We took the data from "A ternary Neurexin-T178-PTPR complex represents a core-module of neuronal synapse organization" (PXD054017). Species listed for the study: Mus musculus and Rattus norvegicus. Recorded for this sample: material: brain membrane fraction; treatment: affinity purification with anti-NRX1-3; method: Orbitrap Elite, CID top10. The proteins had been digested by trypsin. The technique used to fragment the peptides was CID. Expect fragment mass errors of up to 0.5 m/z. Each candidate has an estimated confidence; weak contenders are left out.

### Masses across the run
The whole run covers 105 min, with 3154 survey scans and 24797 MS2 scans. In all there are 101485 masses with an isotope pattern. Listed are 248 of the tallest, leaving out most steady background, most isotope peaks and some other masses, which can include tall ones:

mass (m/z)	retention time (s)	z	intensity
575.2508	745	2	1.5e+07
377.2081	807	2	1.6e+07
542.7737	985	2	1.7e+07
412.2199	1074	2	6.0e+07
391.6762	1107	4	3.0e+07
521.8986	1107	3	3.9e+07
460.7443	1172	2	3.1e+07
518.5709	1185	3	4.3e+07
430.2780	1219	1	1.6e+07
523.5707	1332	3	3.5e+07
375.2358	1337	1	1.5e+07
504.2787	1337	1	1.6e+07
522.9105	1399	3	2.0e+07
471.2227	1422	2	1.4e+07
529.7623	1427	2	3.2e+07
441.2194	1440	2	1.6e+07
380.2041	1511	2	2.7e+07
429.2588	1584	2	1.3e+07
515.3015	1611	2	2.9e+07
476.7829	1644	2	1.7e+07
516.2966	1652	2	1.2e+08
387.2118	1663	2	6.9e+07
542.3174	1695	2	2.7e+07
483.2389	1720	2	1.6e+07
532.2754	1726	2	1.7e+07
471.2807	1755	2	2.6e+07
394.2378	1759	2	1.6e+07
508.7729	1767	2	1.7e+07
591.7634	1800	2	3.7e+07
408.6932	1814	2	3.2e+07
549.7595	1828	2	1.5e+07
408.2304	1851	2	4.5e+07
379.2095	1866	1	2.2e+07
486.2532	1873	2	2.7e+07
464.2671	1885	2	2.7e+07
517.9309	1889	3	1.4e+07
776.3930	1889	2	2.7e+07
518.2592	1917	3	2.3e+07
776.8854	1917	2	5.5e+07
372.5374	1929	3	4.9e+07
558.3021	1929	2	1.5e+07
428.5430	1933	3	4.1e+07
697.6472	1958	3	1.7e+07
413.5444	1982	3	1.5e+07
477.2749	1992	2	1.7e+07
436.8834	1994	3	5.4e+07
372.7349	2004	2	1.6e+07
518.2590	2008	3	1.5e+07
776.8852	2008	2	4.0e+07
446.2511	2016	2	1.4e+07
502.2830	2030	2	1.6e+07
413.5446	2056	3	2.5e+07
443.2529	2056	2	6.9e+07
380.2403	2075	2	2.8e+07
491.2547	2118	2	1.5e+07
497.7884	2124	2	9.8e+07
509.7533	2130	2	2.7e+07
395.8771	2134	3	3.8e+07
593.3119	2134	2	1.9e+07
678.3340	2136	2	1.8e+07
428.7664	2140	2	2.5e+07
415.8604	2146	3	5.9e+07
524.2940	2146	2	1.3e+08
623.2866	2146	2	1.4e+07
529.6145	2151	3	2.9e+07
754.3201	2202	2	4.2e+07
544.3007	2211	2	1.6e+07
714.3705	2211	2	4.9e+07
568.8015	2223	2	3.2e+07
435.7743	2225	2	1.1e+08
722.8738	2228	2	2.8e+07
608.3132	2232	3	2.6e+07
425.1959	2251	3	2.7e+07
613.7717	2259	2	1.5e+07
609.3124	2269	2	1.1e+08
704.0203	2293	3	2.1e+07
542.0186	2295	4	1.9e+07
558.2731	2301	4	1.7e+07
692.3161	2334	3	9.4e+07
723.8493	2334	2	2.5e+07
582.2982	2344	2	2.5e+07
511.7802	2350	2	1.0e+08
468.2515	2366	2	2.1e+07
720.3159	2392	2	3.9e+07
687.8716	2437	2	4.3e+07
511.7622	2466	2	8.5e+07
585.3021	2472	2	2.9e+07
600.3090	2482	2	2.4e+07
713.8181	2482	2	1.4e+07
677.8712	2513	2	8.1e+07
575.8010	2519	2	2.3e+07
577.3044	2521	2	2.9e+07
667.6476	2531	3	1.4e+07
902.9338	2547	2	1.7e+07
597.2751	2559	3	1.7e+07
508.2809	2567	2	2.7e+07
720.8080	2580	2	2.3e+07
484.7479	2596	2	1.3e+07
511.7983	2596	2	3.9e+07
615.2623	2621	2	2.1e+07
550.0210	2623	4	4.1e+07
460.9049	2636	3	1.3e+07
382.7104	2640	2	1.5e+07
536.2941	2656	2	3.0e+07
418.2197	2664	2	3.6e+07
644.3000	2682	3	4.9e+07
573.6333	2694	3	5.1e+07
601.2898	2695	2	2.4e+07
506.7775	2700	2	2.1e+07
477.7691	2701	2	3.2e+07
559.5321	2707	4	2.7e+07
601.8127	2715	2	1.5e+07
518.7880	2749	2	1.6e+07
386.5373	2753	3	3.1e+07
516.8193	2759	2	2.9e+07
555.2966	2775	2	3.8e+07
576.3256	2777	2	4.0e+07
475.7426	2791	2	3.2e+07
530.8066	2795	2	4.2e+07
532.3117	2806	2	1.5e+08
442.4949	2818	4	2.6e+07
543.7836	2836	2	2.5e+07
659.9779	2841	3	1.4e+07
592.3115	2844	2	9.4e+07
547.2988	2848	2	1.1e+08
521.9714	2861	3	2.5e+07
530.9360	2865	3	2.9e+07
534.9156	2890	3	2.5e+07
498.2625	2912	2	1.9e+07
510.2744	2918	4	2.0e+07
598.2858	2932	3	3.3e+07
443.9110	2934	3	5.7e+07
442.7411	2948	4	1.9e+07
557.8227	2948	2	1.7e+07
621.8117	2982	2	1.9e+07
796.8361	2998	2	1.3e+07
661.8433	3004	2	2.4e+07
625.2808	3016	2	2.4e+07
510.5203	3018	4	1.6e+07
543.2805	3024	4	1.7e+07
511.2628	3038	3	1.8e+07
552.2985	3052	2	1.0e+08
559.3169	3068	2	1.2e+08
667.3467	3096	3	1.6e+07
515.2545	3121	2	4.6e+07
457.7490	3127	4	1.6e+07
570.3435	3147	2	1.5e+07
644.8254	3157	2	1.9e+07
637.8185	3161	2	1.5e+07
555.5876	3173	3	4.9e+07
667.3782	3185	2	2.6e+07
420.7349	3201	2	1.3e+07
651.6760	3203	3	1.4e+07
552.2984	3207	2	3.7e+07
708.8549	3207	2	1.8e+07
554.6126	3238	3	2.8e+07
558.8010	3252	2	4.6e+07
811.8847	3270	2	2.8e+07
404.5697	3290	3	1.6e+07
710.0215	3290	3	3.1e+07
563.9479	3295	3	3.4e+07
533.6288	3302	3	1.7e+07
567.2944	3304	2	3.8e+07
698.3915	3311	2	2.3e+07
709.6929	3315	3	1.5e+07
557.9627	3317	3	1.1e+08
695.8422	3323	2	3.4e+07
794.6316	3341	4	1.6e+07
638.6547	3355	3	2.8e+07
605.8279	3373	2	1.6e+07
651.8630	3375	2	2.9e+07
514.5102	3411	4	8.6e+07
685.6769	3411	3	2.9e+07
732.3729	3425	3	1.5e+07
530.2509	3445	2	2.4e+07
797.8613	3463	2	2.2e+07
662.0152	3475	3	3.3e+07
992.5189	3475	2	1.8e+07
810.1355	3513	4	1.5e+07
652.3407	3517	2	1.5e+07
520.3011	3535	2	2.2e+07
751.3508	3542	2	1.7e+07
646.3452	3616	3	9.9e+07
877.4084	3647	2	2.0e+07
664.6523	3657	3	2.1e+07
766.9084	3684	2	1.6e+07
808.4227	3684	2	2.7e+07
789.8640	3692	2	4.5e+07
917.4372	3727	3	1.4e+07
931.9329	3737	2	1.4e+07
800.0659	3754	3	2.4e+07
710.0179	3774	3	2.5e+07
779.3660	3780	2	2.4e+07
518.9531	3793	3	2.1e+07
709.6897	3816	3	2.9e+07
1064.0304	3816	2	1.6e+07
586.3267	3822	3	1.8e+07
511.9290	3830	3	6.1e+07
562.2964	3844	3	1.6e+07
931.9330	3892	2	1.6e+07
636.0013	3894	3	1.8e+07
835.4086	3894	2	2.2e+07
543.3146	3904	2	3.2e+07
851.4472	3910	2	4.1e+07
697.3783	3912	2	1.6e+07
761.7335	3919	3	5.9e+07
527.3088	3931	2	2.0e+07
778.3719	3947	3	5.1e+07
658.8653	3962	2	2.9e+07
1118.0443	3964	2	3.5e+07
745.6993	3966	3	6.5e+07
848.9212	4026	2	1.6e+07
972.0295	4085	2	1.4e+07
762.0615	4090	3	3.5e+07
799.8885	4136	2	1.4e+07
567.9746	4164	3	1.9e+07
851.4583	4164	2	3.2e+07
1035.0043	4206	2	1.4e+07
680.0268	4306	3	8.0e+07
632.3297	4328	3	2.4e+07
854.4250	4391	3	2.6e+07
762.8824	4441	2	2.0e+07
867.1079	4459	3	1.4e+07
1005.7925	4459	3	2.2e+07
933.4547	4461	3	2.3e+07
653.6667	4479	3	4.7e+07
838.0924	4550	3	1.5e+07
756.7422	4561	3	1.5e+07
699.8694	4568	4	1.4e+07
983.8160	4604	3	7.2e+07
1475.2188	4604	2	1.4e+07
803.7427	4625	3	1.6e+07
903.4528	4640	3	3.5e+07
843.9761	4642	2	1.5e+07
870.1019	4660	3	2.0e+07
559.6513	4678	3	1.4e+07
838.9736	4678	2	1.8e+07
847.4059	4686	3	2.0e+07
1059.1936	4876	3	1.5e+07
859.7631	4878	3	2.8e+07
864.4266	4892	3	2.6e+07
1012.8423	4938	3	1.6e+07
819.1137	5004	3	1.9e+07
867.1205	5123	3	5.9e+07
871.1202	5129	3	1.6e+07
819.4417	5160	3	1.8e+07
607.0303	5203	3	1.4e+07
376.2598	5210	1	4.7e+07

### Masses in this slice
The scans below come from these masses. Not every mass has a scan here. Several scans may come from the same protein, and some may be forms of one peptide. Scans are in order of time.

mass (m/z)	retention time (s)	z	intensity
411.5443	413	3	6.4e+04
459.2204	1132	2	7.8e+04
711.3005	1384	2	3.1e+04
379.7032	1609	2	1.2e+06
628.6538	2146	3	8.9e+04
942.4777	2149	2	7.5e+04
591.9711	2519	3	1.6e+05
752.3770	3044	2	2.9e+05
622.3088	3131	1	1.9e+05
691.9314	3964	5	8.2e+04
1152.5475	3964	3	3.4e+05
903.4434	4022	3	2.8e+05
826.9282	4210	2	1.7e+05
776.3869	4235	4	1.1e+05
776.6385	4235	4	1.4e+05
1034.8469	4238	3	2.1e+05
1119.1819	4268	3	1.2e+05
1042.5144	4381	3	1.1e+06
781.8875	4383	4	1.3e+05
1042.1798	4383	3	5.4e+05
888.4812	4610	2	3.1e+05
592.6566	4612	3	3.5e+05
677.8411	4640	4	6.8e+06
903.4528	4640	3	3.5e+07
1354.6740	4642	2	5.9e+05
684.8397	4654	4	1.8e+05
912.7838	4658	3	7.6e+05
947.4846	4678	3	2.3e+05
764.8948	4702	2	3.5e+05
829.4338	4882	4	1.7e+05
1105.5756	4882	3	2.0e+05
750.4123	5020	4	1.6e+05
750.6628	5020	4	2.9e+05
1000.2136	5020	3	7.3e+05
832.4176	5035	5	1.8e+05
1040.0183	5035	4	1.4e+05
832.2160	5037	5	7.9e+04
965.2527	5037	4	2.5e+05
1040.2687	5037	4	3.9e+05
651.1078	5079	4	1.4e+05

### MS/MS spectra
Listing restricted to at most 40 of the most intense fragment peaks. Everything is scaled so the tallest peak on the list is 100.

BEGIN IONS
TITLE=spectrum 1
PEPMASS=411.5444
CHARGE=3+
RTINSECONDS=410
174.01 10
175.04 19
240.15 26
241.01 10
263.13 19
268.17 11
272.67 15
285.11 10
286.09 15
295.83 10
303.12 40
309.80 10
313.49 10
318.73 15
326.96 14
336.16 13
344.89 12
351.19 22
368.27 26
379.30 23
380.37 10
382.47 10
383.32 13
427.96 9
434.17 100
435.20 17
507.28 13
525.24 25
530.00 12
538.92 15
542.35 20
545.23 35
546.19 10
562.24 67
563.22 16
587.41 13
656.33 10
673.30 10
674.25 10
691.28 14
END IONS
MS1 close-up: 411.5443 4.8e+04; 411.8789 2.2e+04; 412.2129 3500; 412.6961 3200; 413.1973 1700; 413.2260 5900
Candidates:
1. RKEQEQMQR (confidence 0.99)
Source protein: Neurabin-1 (Ppp1r9a, H3BJD6)
Annotation: y3 434.17; y4 562.24; y2 303.12; y4-17 545.23; b4 542.35; y1 175.04; y3 M+1 435.20; y4 M+1 563.22; y8^2+ 538.92; y2-17 286.09; y5 691.28; b5^2+ 336.16; b8^2+ or y8-18^2+ 530.00; b2-17 268.17; y4-17 M+1 546.19; b2 or y2-18 285.11

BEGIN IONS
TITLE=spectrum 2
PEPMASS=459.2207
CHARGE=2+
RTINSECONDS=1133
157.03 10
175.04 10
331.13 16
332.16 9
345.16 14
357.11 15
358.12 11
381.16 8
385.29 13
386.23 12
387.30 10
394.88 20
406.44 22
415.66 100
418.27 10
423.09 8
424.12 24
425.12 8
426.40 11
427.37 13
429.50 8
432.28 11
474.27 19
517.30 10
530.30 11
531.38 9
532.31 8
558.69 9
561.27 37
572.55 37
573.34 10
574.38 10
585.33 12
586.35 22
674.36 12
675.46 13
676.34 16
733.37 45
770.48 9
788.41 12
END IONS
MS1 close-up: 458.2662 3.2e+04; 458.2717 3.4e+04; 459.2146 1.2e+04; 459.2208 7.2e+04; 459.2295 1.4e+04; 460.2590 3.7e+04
Candidates:
1. SPGDSELGR (confidence 0.99)
Source protein: Nucleolar protein 4-like (Nol4l, Q3UH85)
Annotation: y8^2+ 415.66; y7 733.37; y5 561.27; y4 474.27; y6 676.34; b4 357.11; y3 345.16; y1 175.04; a2 157.03

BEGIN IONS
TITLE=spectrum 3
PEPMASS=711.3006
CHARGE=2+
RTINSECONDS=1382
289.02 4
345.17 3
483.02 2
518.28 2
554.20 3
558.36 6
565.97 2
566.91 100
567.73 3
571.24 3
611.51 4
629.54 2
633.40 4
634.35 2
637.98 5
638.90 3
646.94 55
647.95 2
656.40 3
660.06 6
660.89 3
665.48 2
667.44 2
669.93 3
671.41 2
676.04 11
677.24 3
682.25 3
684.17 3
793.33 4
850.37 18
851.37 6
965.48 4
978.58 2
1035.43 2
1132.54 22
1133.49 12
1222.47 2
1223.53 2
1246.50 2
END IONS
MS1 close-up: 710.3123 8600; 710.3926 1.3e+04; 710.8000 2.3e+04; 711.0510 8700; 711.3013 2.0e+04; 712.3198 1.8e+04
Candidates:
1. GAC(cam)PGQGC(cam)C(cam)QGLR as its M+1 isotope (confidence 0.99)
Source protein: Slit homolog 1 protein (Slit1, Q80TR4)
Annotation: y10^2+ 566.91; y11^2+ 646.94; y10 1132.54; y7 850.37; y7 M+1 851.37; b3 289.02; y5 633.40; y6 793.33; y12^2+ 682.25; b6 571.24; y3 345.17; b6-17 554.20; y8 978.58; y9 1035.43; y5 M+1 634.35; b12 1246.50

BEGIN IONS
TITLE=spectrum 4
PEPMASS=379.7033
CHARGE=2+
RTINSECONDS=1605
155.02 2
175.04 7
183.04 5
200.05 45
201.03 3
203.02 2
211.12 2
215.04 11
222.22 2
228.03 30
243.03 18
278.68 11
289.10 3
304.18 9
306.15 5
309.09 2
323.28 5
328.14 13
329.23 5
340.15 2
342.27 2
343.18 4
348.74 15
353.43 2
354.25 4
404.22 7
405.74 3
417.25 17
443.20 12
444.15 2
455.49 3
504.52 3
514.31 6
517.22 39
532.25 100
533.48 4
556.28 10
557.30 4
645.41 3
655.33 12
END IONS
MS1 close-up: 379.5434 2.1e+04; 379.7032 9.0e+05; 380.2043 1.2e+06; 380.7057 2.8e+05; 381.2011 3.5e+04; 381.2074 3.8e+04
Candidates: not identified

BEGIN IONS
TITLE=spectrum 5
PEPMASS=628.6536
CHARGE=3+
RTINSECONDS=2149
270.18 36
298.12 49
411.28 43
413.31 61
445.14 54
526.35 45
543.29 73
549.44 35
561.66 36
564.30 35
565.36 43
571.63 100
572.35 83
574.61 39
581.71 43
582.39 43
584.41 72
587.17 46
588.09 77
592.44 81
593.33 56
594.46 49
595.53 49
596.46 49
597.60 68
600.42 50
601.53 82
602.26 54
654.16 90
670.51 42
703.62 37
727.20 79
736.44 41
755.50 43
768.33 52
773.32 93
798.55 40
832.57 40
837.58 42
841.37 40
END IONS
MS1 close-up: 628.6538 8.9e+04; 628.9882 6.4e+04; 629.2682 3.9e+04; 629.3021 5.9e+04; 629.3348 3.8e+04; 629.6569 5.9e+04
Candidates:
1. IAEVLQGGGGTGAGSGPAAGEK (confidence 0.90)
Source protein: Nucleolar protein 4-like (Nol4l, Q3UH85)
Annotation: y9 773.32; y6 572.35; b4 413.31; b8 768.33; y15^2+ 587.17; b5 526.35; y18^2+ 736.44

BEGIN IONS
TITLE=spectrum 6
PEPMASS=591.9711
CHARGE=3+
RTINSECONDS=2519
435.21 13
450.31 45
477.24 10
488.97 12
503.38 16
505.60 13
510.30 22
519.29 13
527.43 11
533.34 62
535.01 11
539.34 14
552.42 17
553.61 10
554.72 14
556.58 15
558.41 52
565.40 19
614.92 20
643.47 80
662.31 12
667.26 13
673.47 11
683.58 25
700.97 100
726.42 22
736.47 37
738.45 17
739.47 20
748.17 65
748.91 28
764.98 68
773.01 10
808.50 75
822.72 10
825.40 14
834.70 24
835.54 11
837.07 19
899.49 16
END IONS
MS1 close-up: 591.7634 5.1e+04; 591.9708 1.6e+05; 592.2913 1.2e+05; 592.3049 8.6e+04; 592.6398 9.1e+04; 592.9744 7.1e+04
Candidates:
1. TGSGADGLSEPEGISLKR (confidence 0.99)
Source protein: Nucleolar protein 4-like (Nol4l, Q3UH85)
Annotation: y13^2+ 700.97; y12^2+ 643.47; y16^2+ 808.50; y15^2+ 764.98; y10^2+ 558.41; y8^2+ 450.31; y14^2+ or b16^2+ 736.47; y11^2+ 614.92; y17^2+ 837.07; y4 503.38; y8 899.49; y6 673.47

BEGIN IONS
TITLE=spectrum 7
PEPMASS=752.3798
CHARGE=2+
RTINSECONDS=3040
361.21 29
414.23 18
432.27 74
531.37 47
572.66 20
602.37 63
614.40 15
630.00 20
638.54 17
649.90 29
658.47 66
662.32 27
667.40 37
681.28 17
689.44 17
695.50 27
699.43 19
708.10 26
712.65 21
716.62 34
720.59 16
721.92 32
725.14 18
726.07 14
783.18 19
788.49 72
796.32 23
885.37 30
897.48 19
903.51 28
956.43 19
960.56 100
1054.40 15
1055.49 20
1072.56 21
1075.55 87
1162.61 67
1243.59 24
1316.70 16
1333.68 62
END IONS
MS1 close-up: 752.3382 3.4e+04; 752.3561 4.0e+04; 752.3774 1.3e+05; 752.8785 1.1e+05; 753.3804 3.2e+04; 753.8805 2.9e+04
Candidates:
1. AVGNSDGDWAVATLK (confidence 0.99)
Source protein: Protein shisa-9 (Shisa9, Q9CZN4)
Annotation: y9 960.56; y10 1075.55; y4 432.27; y7 788.49; y11 1162.61; y13-18^2+ 658.47; y6 602.37; y13 1333.68; y5 531.37; y13^2+ 667.40; b9-17 885.37; y3 361.21; y8 903.51; y14-18^2+ 708.10; b11 1072.56; y12-18^2+ 630.00; b11-17 1055.49; b10-17 956.43; y4-18 414.23; y13-17 1316.70; b11-18 1054.40

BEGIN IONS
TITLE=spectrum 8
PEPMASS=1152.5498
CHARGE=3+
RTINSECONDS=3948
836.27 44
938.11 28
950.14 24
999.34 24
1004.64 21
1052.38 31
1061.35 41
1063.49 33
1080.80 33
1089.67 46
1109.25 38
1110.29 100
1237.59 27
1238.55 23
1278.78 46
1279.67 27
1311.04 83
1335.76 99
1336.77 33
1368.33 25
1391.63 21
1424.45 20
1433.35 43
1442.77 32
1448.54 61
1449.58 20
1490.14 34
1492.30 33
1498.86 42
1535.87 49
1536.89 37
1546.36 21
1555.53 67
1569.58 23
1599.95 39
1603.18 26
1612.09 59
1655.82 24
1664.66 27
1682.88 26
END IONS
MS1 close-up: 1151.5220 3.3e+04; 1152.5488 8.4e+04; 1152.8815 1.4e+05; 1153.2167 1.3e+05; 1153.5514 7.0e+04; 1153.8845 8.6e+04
Candidates:
1. KESESC(cam)DC(cam)LQGFQLTHSLGGGTGSGMGTLLISK (confidence 0.99)
Source protein: Tubulin beta-2A chain (Tubb2a, Q7TMM9) (or a close relative)
Annotation: y23^2+ 1110.29; y15 1335.76; y26^2+ 1311.04; b30^2+ 1555.53; y28^2+ or y16 1448.54; b31^2+ 1612.09; y17 1535.87; y14 1278.78; b19^2+ 1089.67; b7 836.27; b29^2+ 1498.86; b18^2+ 1061.35; y31^2+ 1599.95; y17 M+1 1536.89; y11 1063.49; y15 M+1 1336.77; y14 M+1 1279.67; b10 1237.59; b14-18 or y32^2+ 1664.66; b14 1682.88; b31-17^2+ or b31-18^2+ 1603.18; y27^2+ 1368.33; b13 1569.58; b10 M+1 1238.55; b30-18^2+ 1546.36; b17^2+ 1004.64; b27^2+ 1391.63; b12-17 1424.45

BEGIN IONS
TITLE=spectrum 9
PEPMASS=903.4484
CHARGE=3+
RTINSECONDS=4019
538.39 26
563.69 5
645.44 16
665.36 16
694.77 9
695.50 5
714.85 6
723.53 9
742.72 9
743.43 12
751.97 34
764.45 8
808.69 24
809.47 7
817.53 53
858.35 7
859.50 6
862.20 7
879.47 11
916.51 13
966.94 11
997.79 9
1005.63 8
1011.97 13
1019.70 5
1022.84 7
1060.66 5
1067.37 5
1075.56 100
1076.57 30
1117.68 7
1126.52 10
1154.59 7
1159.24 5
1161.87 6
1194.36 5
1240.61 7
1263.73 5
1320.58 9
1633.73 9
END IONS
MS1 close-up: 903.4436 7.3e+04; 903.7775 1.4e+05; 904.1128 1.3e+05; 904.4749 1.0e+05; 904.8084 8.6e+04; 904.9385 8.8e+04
Candidates:
1. HYTLNSEAPLYVGGMPVDVNSAAFR (confidence 0.90)
Source protein: Slit homolog 1 protein (Slit1, Q80TR4)
Annotation: y10 1075.56; b15^2+ 817.53; b14^2+ 751.97; y10 M+1 1076.57; y10^2+ 538.39; b15-18^2+ 808.69; y6 665.36; b11^2+ 645.44; b8 916.51; y8 879.47; b10 1126.52; b12^2+ 694.77; b13^2+ 723.53; b15 1633.73; y13 1320.58; y7 764.45; b19^2+ 1022.84; b23^2+ 1194.36; y12 1263.73

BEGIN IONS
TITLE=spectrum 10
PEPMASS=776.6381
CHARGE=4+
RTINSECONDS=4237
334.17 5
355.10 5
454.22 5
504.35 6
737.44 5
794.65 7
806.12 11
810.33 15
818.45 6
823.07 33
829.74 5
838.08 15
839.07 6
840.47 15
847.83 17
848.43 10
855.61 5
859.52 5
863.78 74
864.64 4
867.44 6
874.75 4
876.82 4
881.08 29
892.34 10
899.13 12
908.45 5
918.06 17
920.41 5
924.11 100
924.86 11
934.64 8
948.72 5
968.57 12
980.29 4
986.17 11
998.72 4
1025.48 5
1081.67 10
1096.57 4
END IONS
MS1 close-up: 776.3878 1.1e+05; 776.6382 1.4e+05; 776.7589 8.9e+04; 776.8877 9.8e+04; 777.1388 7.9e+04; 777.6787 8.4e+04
Candidates:
1. VSEIEDGTFEGAASVSELHLTANQLESIR as its M+1 isotope (confidence 0.90)
Source protein: Slit homolog 1 protein (Slit1, Q80TR4)
Annotation: y26-18^3+ 924.11; y16^2+ 899.13; y14^2+ 806.12; y25^3+ 892.34; y17^2+ 934.64; y4 504.35; y7 859.52; y15^2+ 855.61; y19^2+ 998.72; b19^2+ 980.29

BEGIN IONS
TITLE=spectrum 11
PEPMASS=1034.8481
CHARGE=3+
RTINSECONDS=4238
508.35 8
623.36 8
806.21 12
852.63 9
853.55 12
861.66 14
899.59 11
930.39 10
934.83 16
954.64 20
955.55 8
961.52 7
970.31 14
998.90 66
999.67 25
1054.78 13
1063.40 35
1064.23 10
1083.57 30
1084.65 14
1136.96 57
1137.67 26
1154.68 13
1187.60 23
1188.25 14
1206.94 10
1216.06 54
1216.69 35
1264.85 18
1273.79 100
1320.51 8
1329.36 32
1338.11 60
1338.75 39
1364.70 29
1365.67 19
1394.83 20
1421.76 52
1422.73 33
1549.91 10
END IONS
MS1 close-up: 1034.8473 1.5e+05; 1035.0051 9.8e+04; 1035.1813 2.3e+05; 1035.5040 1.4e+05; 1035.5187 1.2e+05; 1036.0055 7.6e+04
Candidates:
1. VSEIEDGTFEGAASVSELHLTANQLESIR (confidence 0.90)
Source protein: Slit homolog 1 protein (Slit1, Q80TR4)
Annotation: y19^2+ 998.90; y25^2+ 1338.11; y21^2+ 1136.96; y23^2+ 1216.06; y20^2+ 1063.40; b26^2+ 1364.70; y22^2+ 1187.60; y12 1394.83; y17^2+ 934.83; y18^2+ 970.31; y14^2+ 806.21; y8 930.39; y17^3+ 623.36

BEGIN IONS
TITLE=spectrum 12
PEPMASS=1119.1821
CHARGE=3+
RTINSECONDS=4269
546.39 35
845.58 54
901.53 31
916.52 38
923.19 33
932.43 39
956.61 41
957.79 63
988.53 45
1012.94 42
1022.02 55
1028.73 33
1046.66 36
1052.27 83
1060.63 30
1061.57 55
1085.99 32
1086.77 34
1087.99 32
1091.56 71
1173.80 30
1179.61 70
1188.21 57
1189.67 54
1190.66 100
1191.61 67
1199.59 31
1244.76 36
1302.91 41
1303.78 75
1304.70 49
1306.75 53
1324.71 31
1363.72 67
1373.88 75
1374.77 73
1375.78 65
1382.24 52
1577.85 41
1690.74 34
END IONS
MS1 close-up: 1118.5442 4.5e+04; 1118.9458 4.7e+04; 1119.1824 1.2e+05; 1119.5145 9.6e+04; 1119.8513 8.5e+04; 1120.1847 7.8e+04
Candidates:
1. ESESC(cam)DC(cam)LQGFQLTHSLGGGTGS(fo)GMGTLLISK (confidence 0.15)
2. ESESC(cam)DC(cam)LQGFQLTHSLGGGTGSGMGTLLIS(fo)K (confidence 0.10)
3. ESESC(cam)DC(cam)LQGFQLTHSLGGGTGSGMGT(fo)LLISK (confidence 0.05)
Source protein: Tubulin beta-2A chain (Tubb2a, Q7TMM9) (or a close relative), if the peptide is right
Annotation for the first candidate: y11 1091.56; y15 1363.72; y24^2+ 1188.21; y21^2+ 1022.02; y14 1306.75; y27^2+ 1382.24; y25^2+ 1244.76; y19^2+ 901.53; y26^2+ 1324.71

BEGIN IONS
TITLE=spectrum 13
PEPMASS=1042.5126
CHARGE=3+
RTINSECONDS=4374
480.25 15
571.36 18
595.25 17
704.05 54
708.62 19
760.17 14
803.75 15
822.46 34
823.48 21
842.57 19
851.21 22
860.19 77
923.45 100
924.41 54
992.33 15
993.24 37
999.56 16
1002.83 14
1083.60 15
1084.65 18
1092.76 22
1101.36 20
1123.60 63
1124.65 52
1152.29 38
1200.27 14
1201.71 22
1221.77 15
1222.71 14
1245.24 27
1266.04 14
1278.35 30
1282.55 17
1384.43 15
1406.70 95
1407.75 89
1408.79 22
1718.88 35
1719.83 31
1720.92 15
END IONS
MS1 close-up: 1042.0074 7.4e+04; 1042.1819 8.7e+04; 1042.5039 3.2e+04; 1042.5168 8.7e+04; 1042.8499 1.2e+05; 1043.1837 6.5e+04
Candidates:
1. AESADYSVTGHYPLN(deam)LPSVTVTNLDTFGR (confidence 0.55)
Source protein: Neurabin-1 (Ppp1r9a, H3BJD6), if the peptide is right
Annotation: y8 923.45; y13 1406.70; y13 M+1 1407.75; b16^2+ 860.19; y10 1123.60; y13^2+ 704.05; y10 M+1 1124.65; y21^2+ 1152.29; b19-18^2+ 993.24; y7 822.46; y23^2+ 1245.24; y22^2+ 1201.71; y20-18^2+ 1092.76; y7 M+1 823.48; y5 595.25; y25^2+ 1384.43; y4 480.25; b15^2+ 803.75; b24^2+ 1266.04; y11 1222.71

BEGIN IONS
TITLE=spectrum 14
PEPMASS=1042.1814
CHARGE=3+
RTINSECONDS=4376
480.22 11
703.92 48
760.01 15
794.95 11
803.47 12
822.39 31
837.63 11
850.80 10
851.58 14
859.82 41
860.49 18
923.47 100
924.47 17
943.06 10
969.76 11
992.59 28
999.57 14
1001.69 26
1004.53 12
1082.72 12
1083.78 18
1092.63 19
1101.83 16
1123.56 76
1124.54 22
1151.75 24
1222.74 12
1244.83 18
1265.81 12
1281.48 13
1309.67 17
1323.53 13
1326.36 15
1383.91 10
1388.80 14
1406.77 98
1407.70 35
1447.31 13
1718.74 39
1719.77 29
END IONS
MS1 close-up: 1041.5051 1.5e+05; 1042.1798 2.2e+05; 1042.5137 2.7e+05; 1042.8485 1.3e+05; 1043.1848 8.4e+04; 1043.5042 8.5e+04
Candidates:
1. AESADYSVTGHYPLNLPSVTVTNLDTFGR (confidence 0.99)
Source protein: Neurabin-1 (Ppp1r9a, H3BJD6)
Annotation: y8 923.47; y13 1406.77; y10 1123.56; y13^2+ 703.92; b16^2+ 859.82; b16 1718.74; y13 M+1 1407.70; y7 822.39; b16 M+1 1719.77; b19-18^2+ 992.59; b19^2+ 1001.69; y21^2+ 1151.75; y10 M+1 1124.54; y23^2+ 1244.83; y12 1309.67; b21^2+ 1101.83; y24^2+ 1326.36; y13-18 1388.80; b25^2+ 1323.53; b12 1281.48; b27^2+ 1447.31; y11 1222.74; b24^2+ 1265.81; b15^2+ 803.47; y9-18 or y18^2+ 1004.53; y4 480.22; y25^2+ 1383.91; b18-18^2+ 943.06; b16-18^2+ 850.80

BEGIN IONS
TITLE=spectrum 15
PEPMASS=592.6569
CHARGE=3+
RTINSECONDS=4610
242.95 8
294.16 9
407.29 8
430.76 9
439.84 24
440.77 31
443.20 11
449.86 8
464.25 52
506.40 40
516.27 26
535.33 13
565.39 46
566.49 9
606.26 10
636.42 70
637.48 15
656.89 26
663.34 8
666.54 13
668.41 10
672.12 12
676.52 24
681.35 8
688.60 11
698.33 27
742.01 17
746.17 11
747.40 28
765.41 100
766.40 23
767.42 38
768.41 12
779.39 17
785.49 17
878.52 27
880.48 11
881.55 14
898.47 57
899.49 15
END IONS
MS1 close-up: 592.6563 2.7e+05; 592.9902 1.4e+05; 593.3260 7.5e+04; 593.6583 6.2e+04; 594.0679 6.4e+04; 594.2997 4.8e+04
Candidates:
1. LNNNEISILEATGLFK (confidence 0.99)
Source protein: Slit homolog 1 protein (Slit1, Q80TR4)
Annotation: y7 765.41; y6 636.42; b8 898.47; y4 464.25; y5 565.39; b9^2+ 506.40; b7-18 767.42; b8-18^2+ 440.77; y7-18 747.40; y8 878.52; b6 698.33; b12^2+ 656.89; y8^2+ 439.84; b13-18^2+ 676.52; y7 M+1 766.40; b14^2+ 742.01; b7 785.49; y6 M+1 637.48; b8 M+1 899.49; b8-18 880.48; b11^2+ 606.26; y8-18^2+ 430.76; y2 294.16; y5 M+1 566.49; y3 407.29; b6-17 681.35; b8^2+ 449.86

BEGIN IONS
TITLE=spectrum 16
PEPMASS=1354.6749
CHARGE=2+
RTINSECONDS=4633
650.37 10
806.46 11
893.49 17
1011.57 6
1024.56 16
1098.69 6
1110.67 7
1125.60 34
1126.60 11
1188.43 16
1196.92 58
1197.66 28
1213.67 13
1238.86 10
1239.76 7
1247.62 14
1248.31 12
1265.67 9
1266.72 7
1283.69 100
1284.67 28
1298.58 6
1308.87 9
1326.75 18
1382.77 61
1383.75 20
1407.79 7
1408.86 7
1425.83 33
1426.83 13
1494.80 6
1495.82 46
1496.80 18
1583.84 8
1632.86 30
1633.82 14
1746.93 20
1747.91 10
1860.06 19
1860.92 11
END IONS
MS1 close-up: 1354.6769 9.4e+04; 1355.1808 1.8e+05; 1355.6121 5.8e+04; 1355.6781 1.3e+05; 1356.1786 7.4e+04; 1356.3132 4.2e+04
Candidates:
1. LTTPTYGDLNHLVSATMSGVTTC(cam)LR (confidence 0.99)
Source protein: Tubulin beta-2A chain (Tubb2a, Q7TMM9) (or a close relative)
Annotation: y12 1283.69; y13 1382.77; y22^2+ 1196.92; y14 1495.82; y10 1125.60; b13 1425.83; y15 1632.86; y12 M+1 1284.67; y16 1746.93; y13 M+1 1383.75; y17 1860.06; y14 M+1 1496.80; b12 1326.75; y8 893.49; y9 1024.56; y15 M+1 1633.82; y23^2+ 1247.62; b11 1213.67; b13 M+1 1426.83; y7 806.46; y10 M+1 1126.60; y17 M+1 1860.92; y23-18^2+ 1238.86; y5 650.37; y16 M+1 1747.91; y12-18 1265.67; b12-18 1308.87; b15 1583.84; b13-18 1407.79; b14-18 1494.80

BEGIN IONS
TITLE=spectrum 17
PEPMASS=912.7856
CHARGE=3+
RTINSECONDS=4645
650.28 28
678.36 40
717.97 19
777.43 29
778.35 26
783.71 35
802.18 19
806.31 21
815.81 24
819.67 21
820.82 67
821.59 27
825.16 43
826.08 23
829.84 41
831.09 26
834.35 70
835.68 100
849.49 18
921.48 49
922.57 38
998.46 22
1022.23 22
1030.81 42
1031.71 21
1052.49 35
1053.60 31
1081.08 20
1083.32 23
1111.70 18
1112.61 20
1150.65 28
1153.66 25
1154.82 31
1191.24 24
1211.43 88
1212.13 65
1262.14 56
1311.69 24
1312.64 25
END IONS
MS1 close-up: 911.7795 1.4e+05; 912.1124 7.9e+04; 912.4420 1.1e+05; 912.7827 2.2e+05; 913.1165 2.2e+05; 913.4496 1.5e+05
Candidates:
1. LTTPTYGDLNHLVSATMSGVTT(fo)C(cam)LR (confidence 0.40)
2. LTTPTYGDLNHLVSATMSGVT(fo)TC(cam)LR (confidence 0.40)
Source protein: Tubulin beta-2A chain (Tubb2a, Q7TMM9) (or a close relative)
Annotation for the first candidate: y22^2+ 1211.43; y7 834.35; y8 921.48; y19^2+ 1030.81; y5 678.36; y9 1052.49; y6 777.43; y15^2+ 831.09; y10 1153.66; y12 1311.69; b8 849.49

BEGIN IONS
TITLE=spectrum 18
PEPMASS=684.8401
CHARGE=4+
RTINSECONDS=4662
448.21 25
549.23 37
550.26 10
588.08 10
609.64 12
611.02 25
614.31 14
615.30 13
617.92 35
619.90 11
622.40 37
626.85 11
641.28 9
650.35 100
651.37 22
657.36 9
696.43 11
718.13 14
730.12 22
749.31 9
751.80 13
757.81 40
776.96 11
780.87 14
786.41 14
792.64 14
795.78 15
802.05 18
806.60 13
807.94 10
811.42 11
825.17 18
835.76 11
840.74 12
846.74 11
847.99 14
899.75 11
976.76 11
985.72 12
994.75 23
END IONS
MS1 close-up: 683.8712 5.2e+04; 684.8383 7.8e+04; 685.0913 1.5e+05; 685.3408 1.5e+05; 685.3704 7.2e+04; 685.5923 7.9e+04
Candidates:
1. LTTPTYGDLNHLVSATMS(fo)GVTTC(cam)LR (confidence 0.15)
2. LTTPTYGDLNHLVSAT(fo)MSGVTTC(cam)LR (confidence 0.05)
3. (fo)-LTTPTYGDLNHLVSATMSGVTTC(cam)LR (confidence 0.05)
Source protein: Tubulin beta-2A chain (Tubb2a, Q7TMM9) (or a close relative), if the peptide is right
Annotation for the first candidate: y5 650.35; y4 549.23; y3 448.21; b19^2+ 994.75; y5 M+1 651.37; b15^2+ 792.64; y7 806.60; y4 M+1 550.26; y22^3+ 807.94; y6 749.31

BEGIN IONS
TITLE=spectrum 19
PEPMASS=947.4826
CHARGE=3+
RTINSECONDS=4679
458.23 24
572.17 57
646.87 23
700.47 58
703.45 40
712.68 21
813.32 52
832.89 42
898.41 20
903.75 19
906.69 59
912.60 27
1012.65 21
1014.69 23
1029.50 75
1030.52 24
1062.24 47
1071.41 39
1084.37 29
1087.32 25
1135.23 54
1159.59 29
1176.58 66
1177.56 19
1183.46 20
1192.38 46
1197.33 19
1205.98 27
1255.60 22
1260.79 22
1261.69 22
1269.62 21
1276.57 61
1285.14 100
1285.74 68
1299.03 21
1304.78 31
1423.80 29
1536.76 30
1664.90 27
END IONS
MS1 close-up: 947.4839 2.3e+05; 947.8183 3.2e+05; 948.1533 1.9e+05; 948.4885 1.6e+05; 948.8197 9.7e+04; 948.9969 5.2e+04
Candidates:
1. LLSVNFVDRDTYLQFTDLQNWPR (confidence 0.99)
Source protein: Slit homolog 1 protein (Slit1, Q80TR4)
Annotation: b21^2+ 1285.14; y8 1029.50; y9 1176.58; b15^2+ 906.69; y5 700.47; y4 572.17; b19^2+ 1135.23; y6 813.32; b18-18^2+ 1062.24; b20^2+ 1192.38; b14^2+ 832.89; b12-18^2+ 703.45; b18^2+ 1071.41; y10 1304.78; b13 1536.76; y17^2+ 1084.37; b10 1159.59; b12 1423.80; y19-18^2+ or y19-17^2+ 1205.98; b14 1664.90; y8 M+1 1030.52; y3 458.23; b17^2+ 1014.69; b11 1260.79; y20-17^2+ or y20-18^2+ 1255.60; b11 M+1 1261.69; b12^2+ 712.68; y21-18^2+ or y21-17^2+ 1299.03; b20-18^2+ or b20-17^2+ 1183.46; y9 M+1 1177.56

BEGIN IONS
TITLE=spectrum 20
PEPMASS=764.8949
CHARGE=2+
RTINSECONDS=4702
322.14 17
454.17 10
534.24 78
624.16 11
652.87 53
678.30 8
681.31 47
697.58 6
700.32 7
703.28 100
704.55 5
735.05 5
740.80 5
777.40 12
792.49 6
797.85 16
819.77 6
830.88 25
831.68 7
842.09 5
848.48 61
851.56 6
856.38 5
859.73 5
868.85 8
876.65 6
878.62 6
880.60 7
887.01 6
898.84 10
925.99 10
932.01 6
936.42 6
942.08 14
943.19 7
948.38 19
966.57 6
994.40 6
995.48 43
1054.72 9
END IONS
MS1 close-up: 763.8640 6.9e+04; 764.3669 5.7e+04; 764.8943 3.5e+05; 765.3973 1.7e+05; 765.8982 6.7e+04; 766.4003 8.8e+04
Candidates:
1. (pyro)-QIPLQDVAFPDFR (confidence 0.99)
Source protein: Slit homolog 1 protein (Slit1, Q80TR4)
Annotation: y4 534.24; b8 848.48; y11^2+ 652.87; y5 681.31; b9 995.48; y8-18 948.38; y2 or b3 322.14; b7 777.40; b6 678.30; y12-18^2+ 700.32; y8 966.57; y7 851.56

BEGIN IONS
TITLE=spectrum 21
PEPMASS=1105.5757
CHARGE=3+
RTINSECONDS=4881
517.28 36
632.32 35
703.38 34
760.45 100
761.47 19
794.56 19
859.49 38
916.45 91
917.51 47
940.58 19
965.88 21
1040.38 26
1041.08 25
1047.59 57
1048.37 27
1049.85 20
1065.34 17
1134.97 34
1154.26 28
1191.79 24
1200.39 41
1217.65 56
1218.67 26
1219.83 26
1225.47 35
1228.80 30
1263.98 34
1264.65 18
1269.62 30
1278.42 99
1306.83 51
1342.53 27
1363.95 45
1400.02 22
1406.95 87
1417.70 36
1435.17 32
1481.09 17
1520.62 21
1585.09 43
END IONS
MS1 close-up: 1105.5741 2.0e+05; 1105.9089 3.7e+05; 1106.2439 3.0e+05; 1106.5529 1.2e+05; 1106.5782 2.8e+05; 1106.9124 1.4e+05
Candidates:
1. LELFPVELEKDEDGLGISIIGMGVGADAGLEK (confidence 0.90)
Source protein: Neurabin-1 (Ppp1r9a, H3BJD6)
Annotation: y8 760.45; b24^2+ 1278.42; y10 916.45; y28^2+ 1406.95; y11 1047.59; y13 1217.65; b25^2+ 1306.83; y10 M+1 917.51; b31^2+ 1585.09; b22^2+ 1200.39; y9 859.49; y5 517.28; y15 1417.70; y6 632.32; y7 703.38; b21^2+ 1134.97; b28^2+ 1435.17; b23^2+ 1228.80; b24-18^2+ or b24-17^2+ 1269.62; b26^2+ 1342.53; y13 M+1 1218.67; b27^2+ 1400.02; b30^2+ 1520.62; b19^2+ 1049.85; y17^2+ 794.56; b17-18^2+ 940.58; y8 M+1 761.47

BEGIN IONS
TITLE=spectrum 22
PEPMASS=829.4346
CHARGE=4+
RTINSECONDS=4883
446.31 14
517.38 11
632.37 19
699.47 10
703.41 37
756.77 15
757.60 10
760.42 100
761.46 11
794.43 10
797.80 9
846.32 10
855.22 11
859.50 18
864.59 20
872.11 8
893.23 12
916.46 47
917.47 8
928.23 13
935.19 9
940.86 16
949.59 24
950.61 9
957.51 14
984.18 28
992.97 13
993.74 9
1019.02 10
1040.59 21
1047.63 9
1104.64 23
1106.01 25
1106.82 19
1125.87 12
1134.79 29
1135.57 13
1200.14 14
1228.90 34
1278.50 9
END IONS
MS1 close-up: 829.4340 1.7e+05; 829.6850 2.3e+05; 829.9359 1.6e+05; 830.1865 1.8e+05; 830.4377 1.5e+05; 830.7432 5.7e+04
Same neutral mass as scan 21, in a different charge state and at about the same time. The peaks in common include that scan's y5, y6, y7, y8, y9, y10, y11 and y17^2+.
Candidates:
1. LELFPVELEKDEDGLGISIIGMGVGADAGLEK (confidence 0.90)
Source protein: Neurabin-1 (Ppp1r9a, H3BJD6)
Annotation: y8 760.42; y10 916.46; y7 703.41; b23^2+ 1228.90; b21^2+ 1134.79; b18-18^2+ 984.18; b20^2+ 1106.01; b17^2+ 949.59; y12 1104.64; b19-18^2+ 1040.59; b15^2+ 864.59; y6 632.37; y9 859.50; b22^2+ 1200.14; y4 446.31; b21-18^2+ 1125.87; b16^2+ 893.23; y8 M+1 761.46; y5 517.38; b6 699.47; y17^2+ 794.43; y11 1047.63; b24^2+ 1278.50; y10 M+1 917.47

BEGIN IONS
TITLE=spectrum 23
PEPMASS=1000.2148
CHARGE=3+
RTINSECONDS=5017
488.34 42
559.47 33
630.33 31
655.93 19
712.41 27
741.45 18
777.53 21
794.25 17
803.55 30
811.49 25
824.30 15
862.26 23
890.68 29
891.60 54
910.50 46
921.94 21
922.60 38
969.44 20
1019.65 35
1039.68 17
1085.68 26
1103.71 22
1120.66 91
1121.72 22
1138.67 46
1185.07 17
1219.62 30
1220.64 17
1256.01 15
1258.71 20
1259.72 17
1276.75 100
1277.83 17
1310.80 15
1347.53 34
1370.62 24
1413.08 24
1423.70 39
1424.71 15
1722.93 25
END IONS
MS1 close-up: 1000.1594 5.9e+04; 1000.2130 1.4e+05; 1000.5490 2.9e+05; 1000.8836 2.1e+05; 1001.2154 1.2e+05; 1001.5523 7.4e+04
Candidates:
1. IQVNDQIVEVDGISLVGVTQNFAATVLR (confidence 0.99)
Source protein: Neurabin-1 (Ppp1r9a, H3BJD6)
Annotation: y12 1276.75; y10 1120.66; y8 891.60; b8 910.50; b10 1138.67; y4 488.34; b13 1423.70; y9 1019.65; b26-18^2+ 1347.53; y5 559.47; y6 630.33; b15-18^2+ 803.55; y11 1219.62; b17^2+ 890.68; b13^2+ 712.41; y21-18^2+ 1085.68; b7 811.49; b16 1722.93; b27^2+ 1413.08; b16^2+ 862.26; y10-17 1103.71; y10 M+1 1121.72; y7 777.53; y12-18 1258.71; b12^2+ 655.93; y12 M+1 1277.83; b22^2+ 1185.07; b9 1039.68; b13 M+1 1424.71; b24^2+ 1256.01; b12 1310.80

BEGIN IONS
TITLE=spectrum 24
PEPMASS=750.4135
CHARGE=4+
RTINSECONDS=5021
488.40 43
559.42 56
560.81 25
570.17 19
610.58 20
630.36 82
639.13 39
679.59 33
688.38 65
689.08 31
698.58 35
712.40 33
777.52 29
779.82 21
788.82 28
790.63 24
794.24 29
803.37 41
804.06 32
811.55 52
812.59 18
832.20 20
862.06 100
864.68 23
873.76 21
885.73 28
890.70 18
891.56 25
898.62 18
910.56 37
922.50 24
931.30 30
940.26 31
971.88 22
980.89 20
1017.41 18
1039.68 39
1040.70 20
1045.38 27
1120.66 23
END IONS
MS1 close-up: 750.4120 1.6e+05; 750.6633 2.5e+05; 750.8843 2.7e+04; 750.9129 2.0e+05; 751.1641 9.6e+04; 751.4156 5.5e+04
Same neutral mass as scan 23, at another charge and at about the same time. Recurring here: scan 23's b16^2+, b17^2+, y4, y5, y6, y7, y8 and y10.
Candidates:
1. IQVNDQIVEVDGISLVGVTQNFAATVLR (confidence 0.99)
Source protein: Neurabin-1 (Ppp1r9a, H3BJD6)
Annotation: b16^2+ 862.06; y6 630.36; y5 559.42; b7 811.55; y4 488.40; y12^2+ 639.13; b9 1039.68; b8 910.56; b18^2+ 940.26; y18^2+ or b18-18^2+ 931.30; y7 777.52; y15^2+ 788.82; y20^2+ 1045.38; y8 891.56; y17-18^2+ 864.68; y10 1120.66; y17^2+ 873.76; b9 M+1 1040.70; y11^2+ 610.58; y19^2+ 980.89; b17^2+ 890.70

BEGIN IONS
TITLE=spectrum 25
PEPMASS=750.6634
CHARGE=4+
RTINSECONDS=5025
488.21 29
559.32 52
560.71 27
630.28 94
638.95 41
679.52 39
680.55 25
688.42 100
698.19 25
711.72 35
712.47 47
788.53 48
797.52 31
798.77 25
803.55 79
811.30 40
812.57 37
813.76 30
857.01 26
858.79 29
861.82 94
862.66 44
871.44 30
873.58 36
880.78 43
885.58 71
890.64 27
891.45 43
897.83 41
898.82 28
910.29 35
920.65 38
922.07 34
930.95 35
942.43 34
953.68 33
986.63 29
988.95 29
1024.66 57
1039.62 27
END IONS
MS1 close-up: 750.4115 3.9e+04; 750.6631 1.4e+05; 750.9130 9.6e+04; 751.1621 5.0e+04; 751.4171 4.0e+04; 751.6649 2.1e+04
Candidates:
1. IQVNDQIVEVDGISLVGVTQNFAATVLR as its M+1 isotope (confidence 0.99)
Source protein: Neurabin-1 (Ppp1r9a, H3BJD6)
Annotation: y6 630.28; b16^2+ 861.82; y5 559.32; y15^2+ 788.53; y8 891.45; b7 811.30; b15^2+ 812.57; y17^2+ 873.58; y18^2+ 930.95; y4 488.21; b17^2+ 890.64; y10^2+ 560.71; b6 698.19

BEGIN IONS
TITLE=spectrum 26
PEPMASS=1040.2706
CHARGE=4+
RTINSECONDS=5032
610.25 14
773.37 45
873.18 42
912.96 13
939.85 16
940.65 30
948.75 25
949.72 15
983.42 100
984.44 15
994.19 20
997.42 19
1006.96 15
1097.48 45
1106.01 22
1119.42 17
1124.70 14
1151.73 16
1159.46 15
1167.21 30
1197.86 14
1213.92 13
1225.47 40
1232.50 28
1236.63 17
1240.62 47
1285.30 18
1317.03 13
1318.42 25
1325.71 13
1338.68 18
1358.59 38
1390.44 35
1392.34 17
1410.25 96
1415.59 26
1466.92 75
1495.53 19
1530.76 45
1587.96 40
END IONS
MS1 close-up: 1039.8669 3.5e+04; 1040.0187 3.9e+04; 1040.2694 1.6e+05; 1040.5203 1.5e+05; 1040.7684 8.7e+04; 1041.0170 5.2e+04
Candidates:
1. LLSLHGNDVSTLQEGIFADVTSLSHLAIGANPLYC(cam)DC(cam)R as its M+1 isotope (confidence 0.90)
Source protein: Slit homolog 1 protein (Slit1, Q80TR4)
Annotation: y7 983.42; b27^2+ 1410.25; b28^2+ 1466.92; y22^2+ 1240.62; y8 1097.48; y5 773.37; b30^2+ 1530.76; y10 1225.47; b31^2+ 1587.96; y25^2+ 1390.44; b27^3+ 940.65; y21^2+ 1167.21; b18^2+ 948.75; b25^2+ 1318.42; b21^2+ 1106.01; b29^2+ 1495.53; y11 1338.68; y7 M+1 984.44; y4 610.25; y24^2+ 1325.71; b17^2+ 912.96

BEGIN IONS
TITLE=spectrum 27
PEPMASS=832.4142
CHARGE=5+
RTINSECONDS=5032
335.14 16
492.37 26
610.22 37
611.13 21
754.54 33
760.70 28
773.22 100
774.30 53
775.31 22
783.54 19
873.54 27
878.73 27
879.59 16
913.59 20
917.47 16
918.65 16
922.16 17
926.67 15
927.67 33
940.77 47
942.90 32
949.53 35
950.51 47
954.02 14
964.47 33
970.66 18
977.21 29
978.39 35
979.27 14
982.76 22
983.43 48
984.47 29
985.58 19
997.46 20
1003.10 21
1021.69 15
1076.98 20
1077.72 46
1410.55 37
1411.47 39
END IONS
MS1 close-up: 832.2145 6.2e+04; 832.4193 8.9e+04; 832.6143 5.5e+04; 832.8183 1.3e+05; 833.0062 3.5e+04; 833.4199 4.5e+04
Candidates:
1. LLSLHGN(deam)DVSTLQEGIFADVTSLSHLAIGANPLYC(cam)DC(cam)R (confidence 0.45)
2. LLSLHGNDVSTLQ(deam)EGIFADVTSLSHLAIGANPLYC(cam)DC(cam)R (confidence 0.15)
3. LLSLHGNDVSTLQEGIFADVTSLSHLAIGAN(deam)PLYC(cam)DC(cam)R (confidence 0.05)
Source protein: Slit homolog 1 protein (Slit1, Q80TR4), if the peptide is right
Annotation for the first candidate: y5 773.22; y5 M+1 774.30; y7 983.43; b9 950.51; y4 610.22; b27^2+ 1410.55; y7 M+1 984.47; y7^2+ 492.37; b17^2+ 913.59; b15^2+ 783.54; y2 335.14; b26^3+ 917.47

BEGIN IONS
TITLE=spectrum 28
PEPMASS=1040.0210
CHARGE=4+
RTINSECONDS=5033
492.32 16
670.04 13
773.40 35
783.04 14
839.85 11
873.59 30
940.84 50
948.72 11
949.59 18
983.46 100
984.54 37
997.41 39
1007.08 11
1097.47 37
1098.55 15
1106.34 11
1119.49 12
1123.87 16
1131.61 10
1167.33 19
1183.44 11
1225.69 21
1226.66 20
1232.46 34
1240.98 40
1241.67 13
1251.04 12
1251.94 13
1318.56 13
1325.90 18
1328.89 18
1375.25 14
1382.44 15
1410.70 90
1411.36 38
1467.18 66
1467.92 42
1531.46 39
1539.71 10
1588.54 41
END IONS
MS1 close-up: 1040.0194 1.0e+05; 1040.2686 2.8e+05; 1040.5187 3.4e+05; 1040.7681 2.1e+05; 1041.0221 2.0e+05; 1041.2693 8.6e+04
Candidates:
1. LLSLHGNDVSTLQEGIFADVTSLSHLAIGANPLYC(cam)DC(cam)R (confidence 0.90)
Source protein: Slit homolog 1 protein (Slit1, Q80TR4)
Annotation: y7 983.46; b27^2+ 1410.70; b28^2+ 1467.18; b27^3+ 940.84; y22^2+ 1240.98; b29^3+ or b19-18^2+ 997.41; y7 M+1 984.54; y8 1097.47; y5 773.40; y10 1225.69; y10 M+1 1226.66; y21^2+ 1167.33; y24^2+ 1325.90; b9 949.59; y7^2+ 492.32; y8 M+1 1098.55; b15^2+ 783.04; b25^2+ 1318.56; y11^2+ 670.04; b16^2+ 839.85; b21^2+ 1106.34; b18^2+ 948.72; b34^3+ 1183.44; y20^2+ 1131.61

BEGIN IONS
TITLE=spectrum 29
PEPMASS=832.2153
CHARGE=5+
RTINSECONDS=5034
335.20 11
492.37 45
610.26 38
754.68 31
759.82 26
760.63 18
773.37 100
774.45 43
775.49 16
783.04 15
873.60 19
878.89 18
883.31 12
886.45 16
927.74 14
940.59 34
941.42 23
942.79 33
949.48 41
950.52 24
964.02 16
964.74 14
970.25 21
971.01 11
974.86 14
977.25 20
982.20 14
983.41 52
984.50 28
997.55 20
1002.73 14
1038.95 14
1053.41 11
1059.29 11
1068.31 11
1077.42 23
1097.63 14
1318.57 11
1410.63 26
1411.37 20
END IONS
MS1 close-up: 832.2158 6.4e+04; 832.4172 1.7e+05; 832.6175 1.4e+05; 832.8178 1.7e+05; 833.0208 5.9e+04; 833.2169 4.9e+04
Same neutral mass as scan 28, in a different charge state and at about the same time. The peaks in common include scan 28's b9, b15^2+, b25^2+, b27^2+, b27^3+, y5, y7 and y7^2+.
Candidates:
1. LLSLHGNDVSTLQEGIFADVTSLSHLAIGANPLYC(cam)DC(cam)R (confidence 0.90)
Source protein: Slit homolog 1 protein (Slit1, Q80TR4)
Annotation: y5 773.37; y7 983.41; y7^2+ 492.37; y5 M+1 774.45; b9 949.48; y4 610.26; b27^3+ 940.59; b14^2+ 754.68; y7 M+1 984.50; b27^2+ 1410.63; b9 M+1 950.52; y6 886.45; b15^2+ 783.04; b31^3+ 1059.29; b25^2+ 1318.57; y2 335.20

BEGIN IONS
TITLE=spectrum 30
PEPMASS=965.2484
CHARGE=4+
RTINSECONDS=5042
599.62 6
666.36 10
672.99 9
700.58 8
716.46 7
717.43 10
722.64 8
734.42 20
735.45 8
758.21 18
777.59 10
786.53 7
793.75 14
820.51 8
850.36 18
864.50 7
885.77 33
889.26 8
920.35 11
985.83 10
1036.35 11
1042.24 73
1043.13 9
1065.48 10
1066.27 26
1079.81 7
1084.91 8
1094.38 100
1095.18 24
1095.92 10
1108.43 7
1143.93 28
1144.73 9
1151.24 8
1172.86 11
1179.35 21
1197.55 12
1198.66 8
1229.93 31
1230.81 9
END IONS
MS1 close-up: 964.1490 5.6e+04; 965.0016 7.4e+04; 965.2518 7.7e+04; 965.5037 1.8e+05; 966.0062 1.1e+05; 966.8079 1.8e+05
Candidates: no confident match

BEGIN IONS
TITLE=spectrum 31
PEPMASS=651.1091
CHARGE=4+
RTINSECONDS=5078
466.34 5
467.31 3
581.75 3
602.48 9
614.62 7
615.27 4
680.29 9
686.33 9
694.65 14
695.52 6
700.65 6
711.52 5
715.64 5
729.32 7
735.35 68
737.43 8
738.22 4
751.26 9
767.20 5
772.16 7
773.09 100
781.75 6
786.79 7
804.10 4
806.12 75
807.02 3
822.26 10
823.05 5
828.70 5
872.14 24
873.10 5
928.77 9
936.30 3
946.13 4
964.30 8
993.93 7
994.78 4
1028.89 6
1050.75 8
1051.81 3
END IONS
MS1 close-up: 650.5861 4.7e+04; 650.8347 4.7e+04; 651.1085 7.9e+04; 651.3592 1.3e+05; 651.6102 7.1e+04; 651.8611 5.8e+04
Candidates:
1. N(deam)AVLFEAISLIIHHDSEPNLLVR (confidence 0.60)
2. NAVLFEAISLIIHHDSEPN(deam)LLVR (confidence 0.10)
3. NAVLFEAISLIIHHDSEPNLLVR as its M+1 isotope (confidence 0.10)
Source protein: AP-2 complex subunit alpha-2 (Ap2a2, P17427), if the peptide is right
Annotation for the first candidate: y20^3+ 773.09; y21^3+ 806.12; y19^3+ 735.35; y15^2+ 872.14; y18^3+ 686.33; y16^2+ 928.77; y18-18^3+ 680.29; y17^2+ 964.30; y6 711.52; y12^2+ 715.64; b17^2+ 946.13

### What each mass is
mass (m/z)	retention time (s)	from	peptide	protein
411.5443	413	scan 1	RKEQEQMQR	Ppp1r9a
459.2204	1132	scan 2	SPGDSELGR	Nol4l
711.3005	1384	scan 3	GAC(cam)PGQGC(cam)C(cam)QGLR as its M+1 isotope	Slit1
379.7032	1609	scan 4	unlabelled	-
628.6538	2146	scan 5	IAEVLQGGGGTGAGSGPAAGEK	Nol4l
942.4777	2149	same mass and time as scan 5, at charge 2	IAEVLQGGGGTGAGSGPAAGEK	Nol4l
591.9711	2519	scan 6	TGSGADGLSEPEGISLKR	Nol4l
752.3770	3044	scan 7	AVGNSDGDWAVATLK	Shisa9
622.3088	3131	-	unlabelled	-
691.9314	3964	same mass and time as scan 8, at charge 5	KESESC(cam)DC(cam)LQGFQLTHSLGGGTGSGMGTLLISK	Tubb2a (or a close relative)
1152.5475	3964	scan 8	KESESC(cam)DC(cam)LQGFQLTHSLGGGTGSGMGTLLISK	Tubb2a (or a close relative)
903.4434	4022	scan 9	HYTLNSEAPLYVGGMPVDVNSAAFR	Slit1
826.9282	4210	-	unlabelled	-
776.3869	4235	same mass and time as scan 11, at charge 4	VSEIEDGTFEGAASVSELHLTANQLESIR	Slit1
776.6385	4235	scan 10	VSEIEDGTFEGAASVSELHLTANQLESIR as its M+1 isotope	Slit1
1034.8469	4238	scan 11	VSEIEDGTFEGAASVSELHLTANQLESIR	Slit1
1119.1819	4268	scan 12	ESESC(cam)DC(cam)LQGFQLTHSLGGGTGS(fo)GMGTLLISK (only a guess)	Tubb2a (or a close relative), if the peptide is right
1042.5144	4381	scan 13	AESADYSVTGHYPLN(deam)LPSVTVTNLDTFGR (uncertain)	Ppp1r9a, if the peptide is right
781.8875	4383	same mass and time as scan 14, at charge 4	AESADYSVTGHYPLNLPSVTVTNLDTFGR	Ppp1r9a
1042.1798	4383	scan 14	AESADYSVTGHYPLNLPSVTVTNLDTFGR	Ppp1r9a
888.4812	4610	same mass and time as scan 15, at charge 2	LNNNEISILEATGLFK	Slit1
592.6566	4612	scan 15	LNNNEISILEATGLFK	Slit1
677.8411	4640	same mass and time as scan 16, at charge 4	LTTPTYGDLNHLVSATMSGVTTC(cam)LR	Tubb2a (or a close relative)
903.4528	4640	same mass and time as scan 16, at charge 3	LTTPTYGDLNHLVSATMSGVTTC(cam)LR	Tubb2a (or a close relative)
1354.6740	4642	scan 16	LTTPTYGDLNHLVSATMSGVTTC(cam)LR	Tubb2a (or a close relative)
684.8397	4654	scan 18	LTTPTYGDLNHLVSATMS(fo)GVTTC(cam)LR (only a guess)	Tubb2a (or a close relative), if the peptide is right
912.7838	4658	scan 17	LTTPTYGDLNHLVSATMSGVTT(fo)C(cam)LR (site uncertain)	Tubb2a (or a close relative)
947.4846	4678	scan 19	LLSVNFVDRDTYLQFTDLQNWPR	Slit1
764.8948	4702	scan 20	(pyro)-QIPLQDVAFPDFR	Slit1
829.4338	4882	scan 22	LELFPVELEKDEDGLGISIIGMGVGADAGLEK	Ppp1r9a
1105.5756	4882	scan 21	LELFPVELEKDEDGLGISIIGMGVGADAGLEK	Ppp1r9a
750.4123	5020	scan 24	IQVNDQIVEVDGISLVGVTQNFAATVLR	Ppp1r9a
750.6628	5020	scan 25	IQVNDQIVEVDGISLVGVTQNFAATVLR as its M+1 isotope	Ppp1r9a
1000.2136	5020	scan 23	IQVNDQIVEVDGISLVGVTQNFAATVLR	Ppp1r9a
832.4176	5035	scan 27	LLSLHGN(deam)DVSTLQEGIFADVTSLSHLAIGANPLYC(cam)DC(cam)R (only a guess)	Slit1, if the peptide is right
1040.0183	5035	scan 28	LLSLHGNDVSTLQEGIFADVTSLSHLAIGANPLYC(cam)DC(cam)R	Slit1
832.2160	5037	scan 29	LLSLHGNDVSTLQEGIFADVTSLSHLAIGANPLYC(cam)DC(cam)R	Slit1
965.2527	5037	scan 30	unlabelled	-
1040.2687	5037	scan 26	LLSLHGNDVSTLQEGIFADVTSLSHLAIGANPLYC(cam)DC(cam)R as its M+1 isotope	Slit1
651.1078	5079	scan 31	N(deam)AVLFEAISLIIHHDSEPNLLVR (uncertain)	Ap2a2, if the peptide is right

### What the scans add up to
- Scans 1, 14, 21, 22, 23, 24 and 25: 4 peptides of Neurabin-1 (Ppp1r9a, H3BJD6). These scans cover residues 223-251, 501-532, 552-579 and 1269-1277 of its 1292 residues. Scan 13 may belong here too.
- Scans 2, 5 and 6: 3 peptides of Nucleolar protein 4-like (Nol4l, Q3UH85). These scans cover residues 17-25, 52-73 and 105-122 of its 679 residues.
- Scans 3, 9, 10, 11, 15, 19, 20, 26, 28 and 29: 7 peptides of Slit homolog 1 protein (Slit1, Q80TR4). These scans cover residues 547-562, 577-605, 706-718, 836-873, 1162-1184, 1273-1297 and 1487-1499 of its 1531 residues. Scan 27 may belong here too.
- Scans 8, 16 and 17: 2 peptides of Tubulin beta-2A chain (Tubb2a, Q7TMM9). These scans cover residues 122-154 and 217-241 of its 445 residues. Each could also come from a close relative. Scans 12 and 18 may belong here too.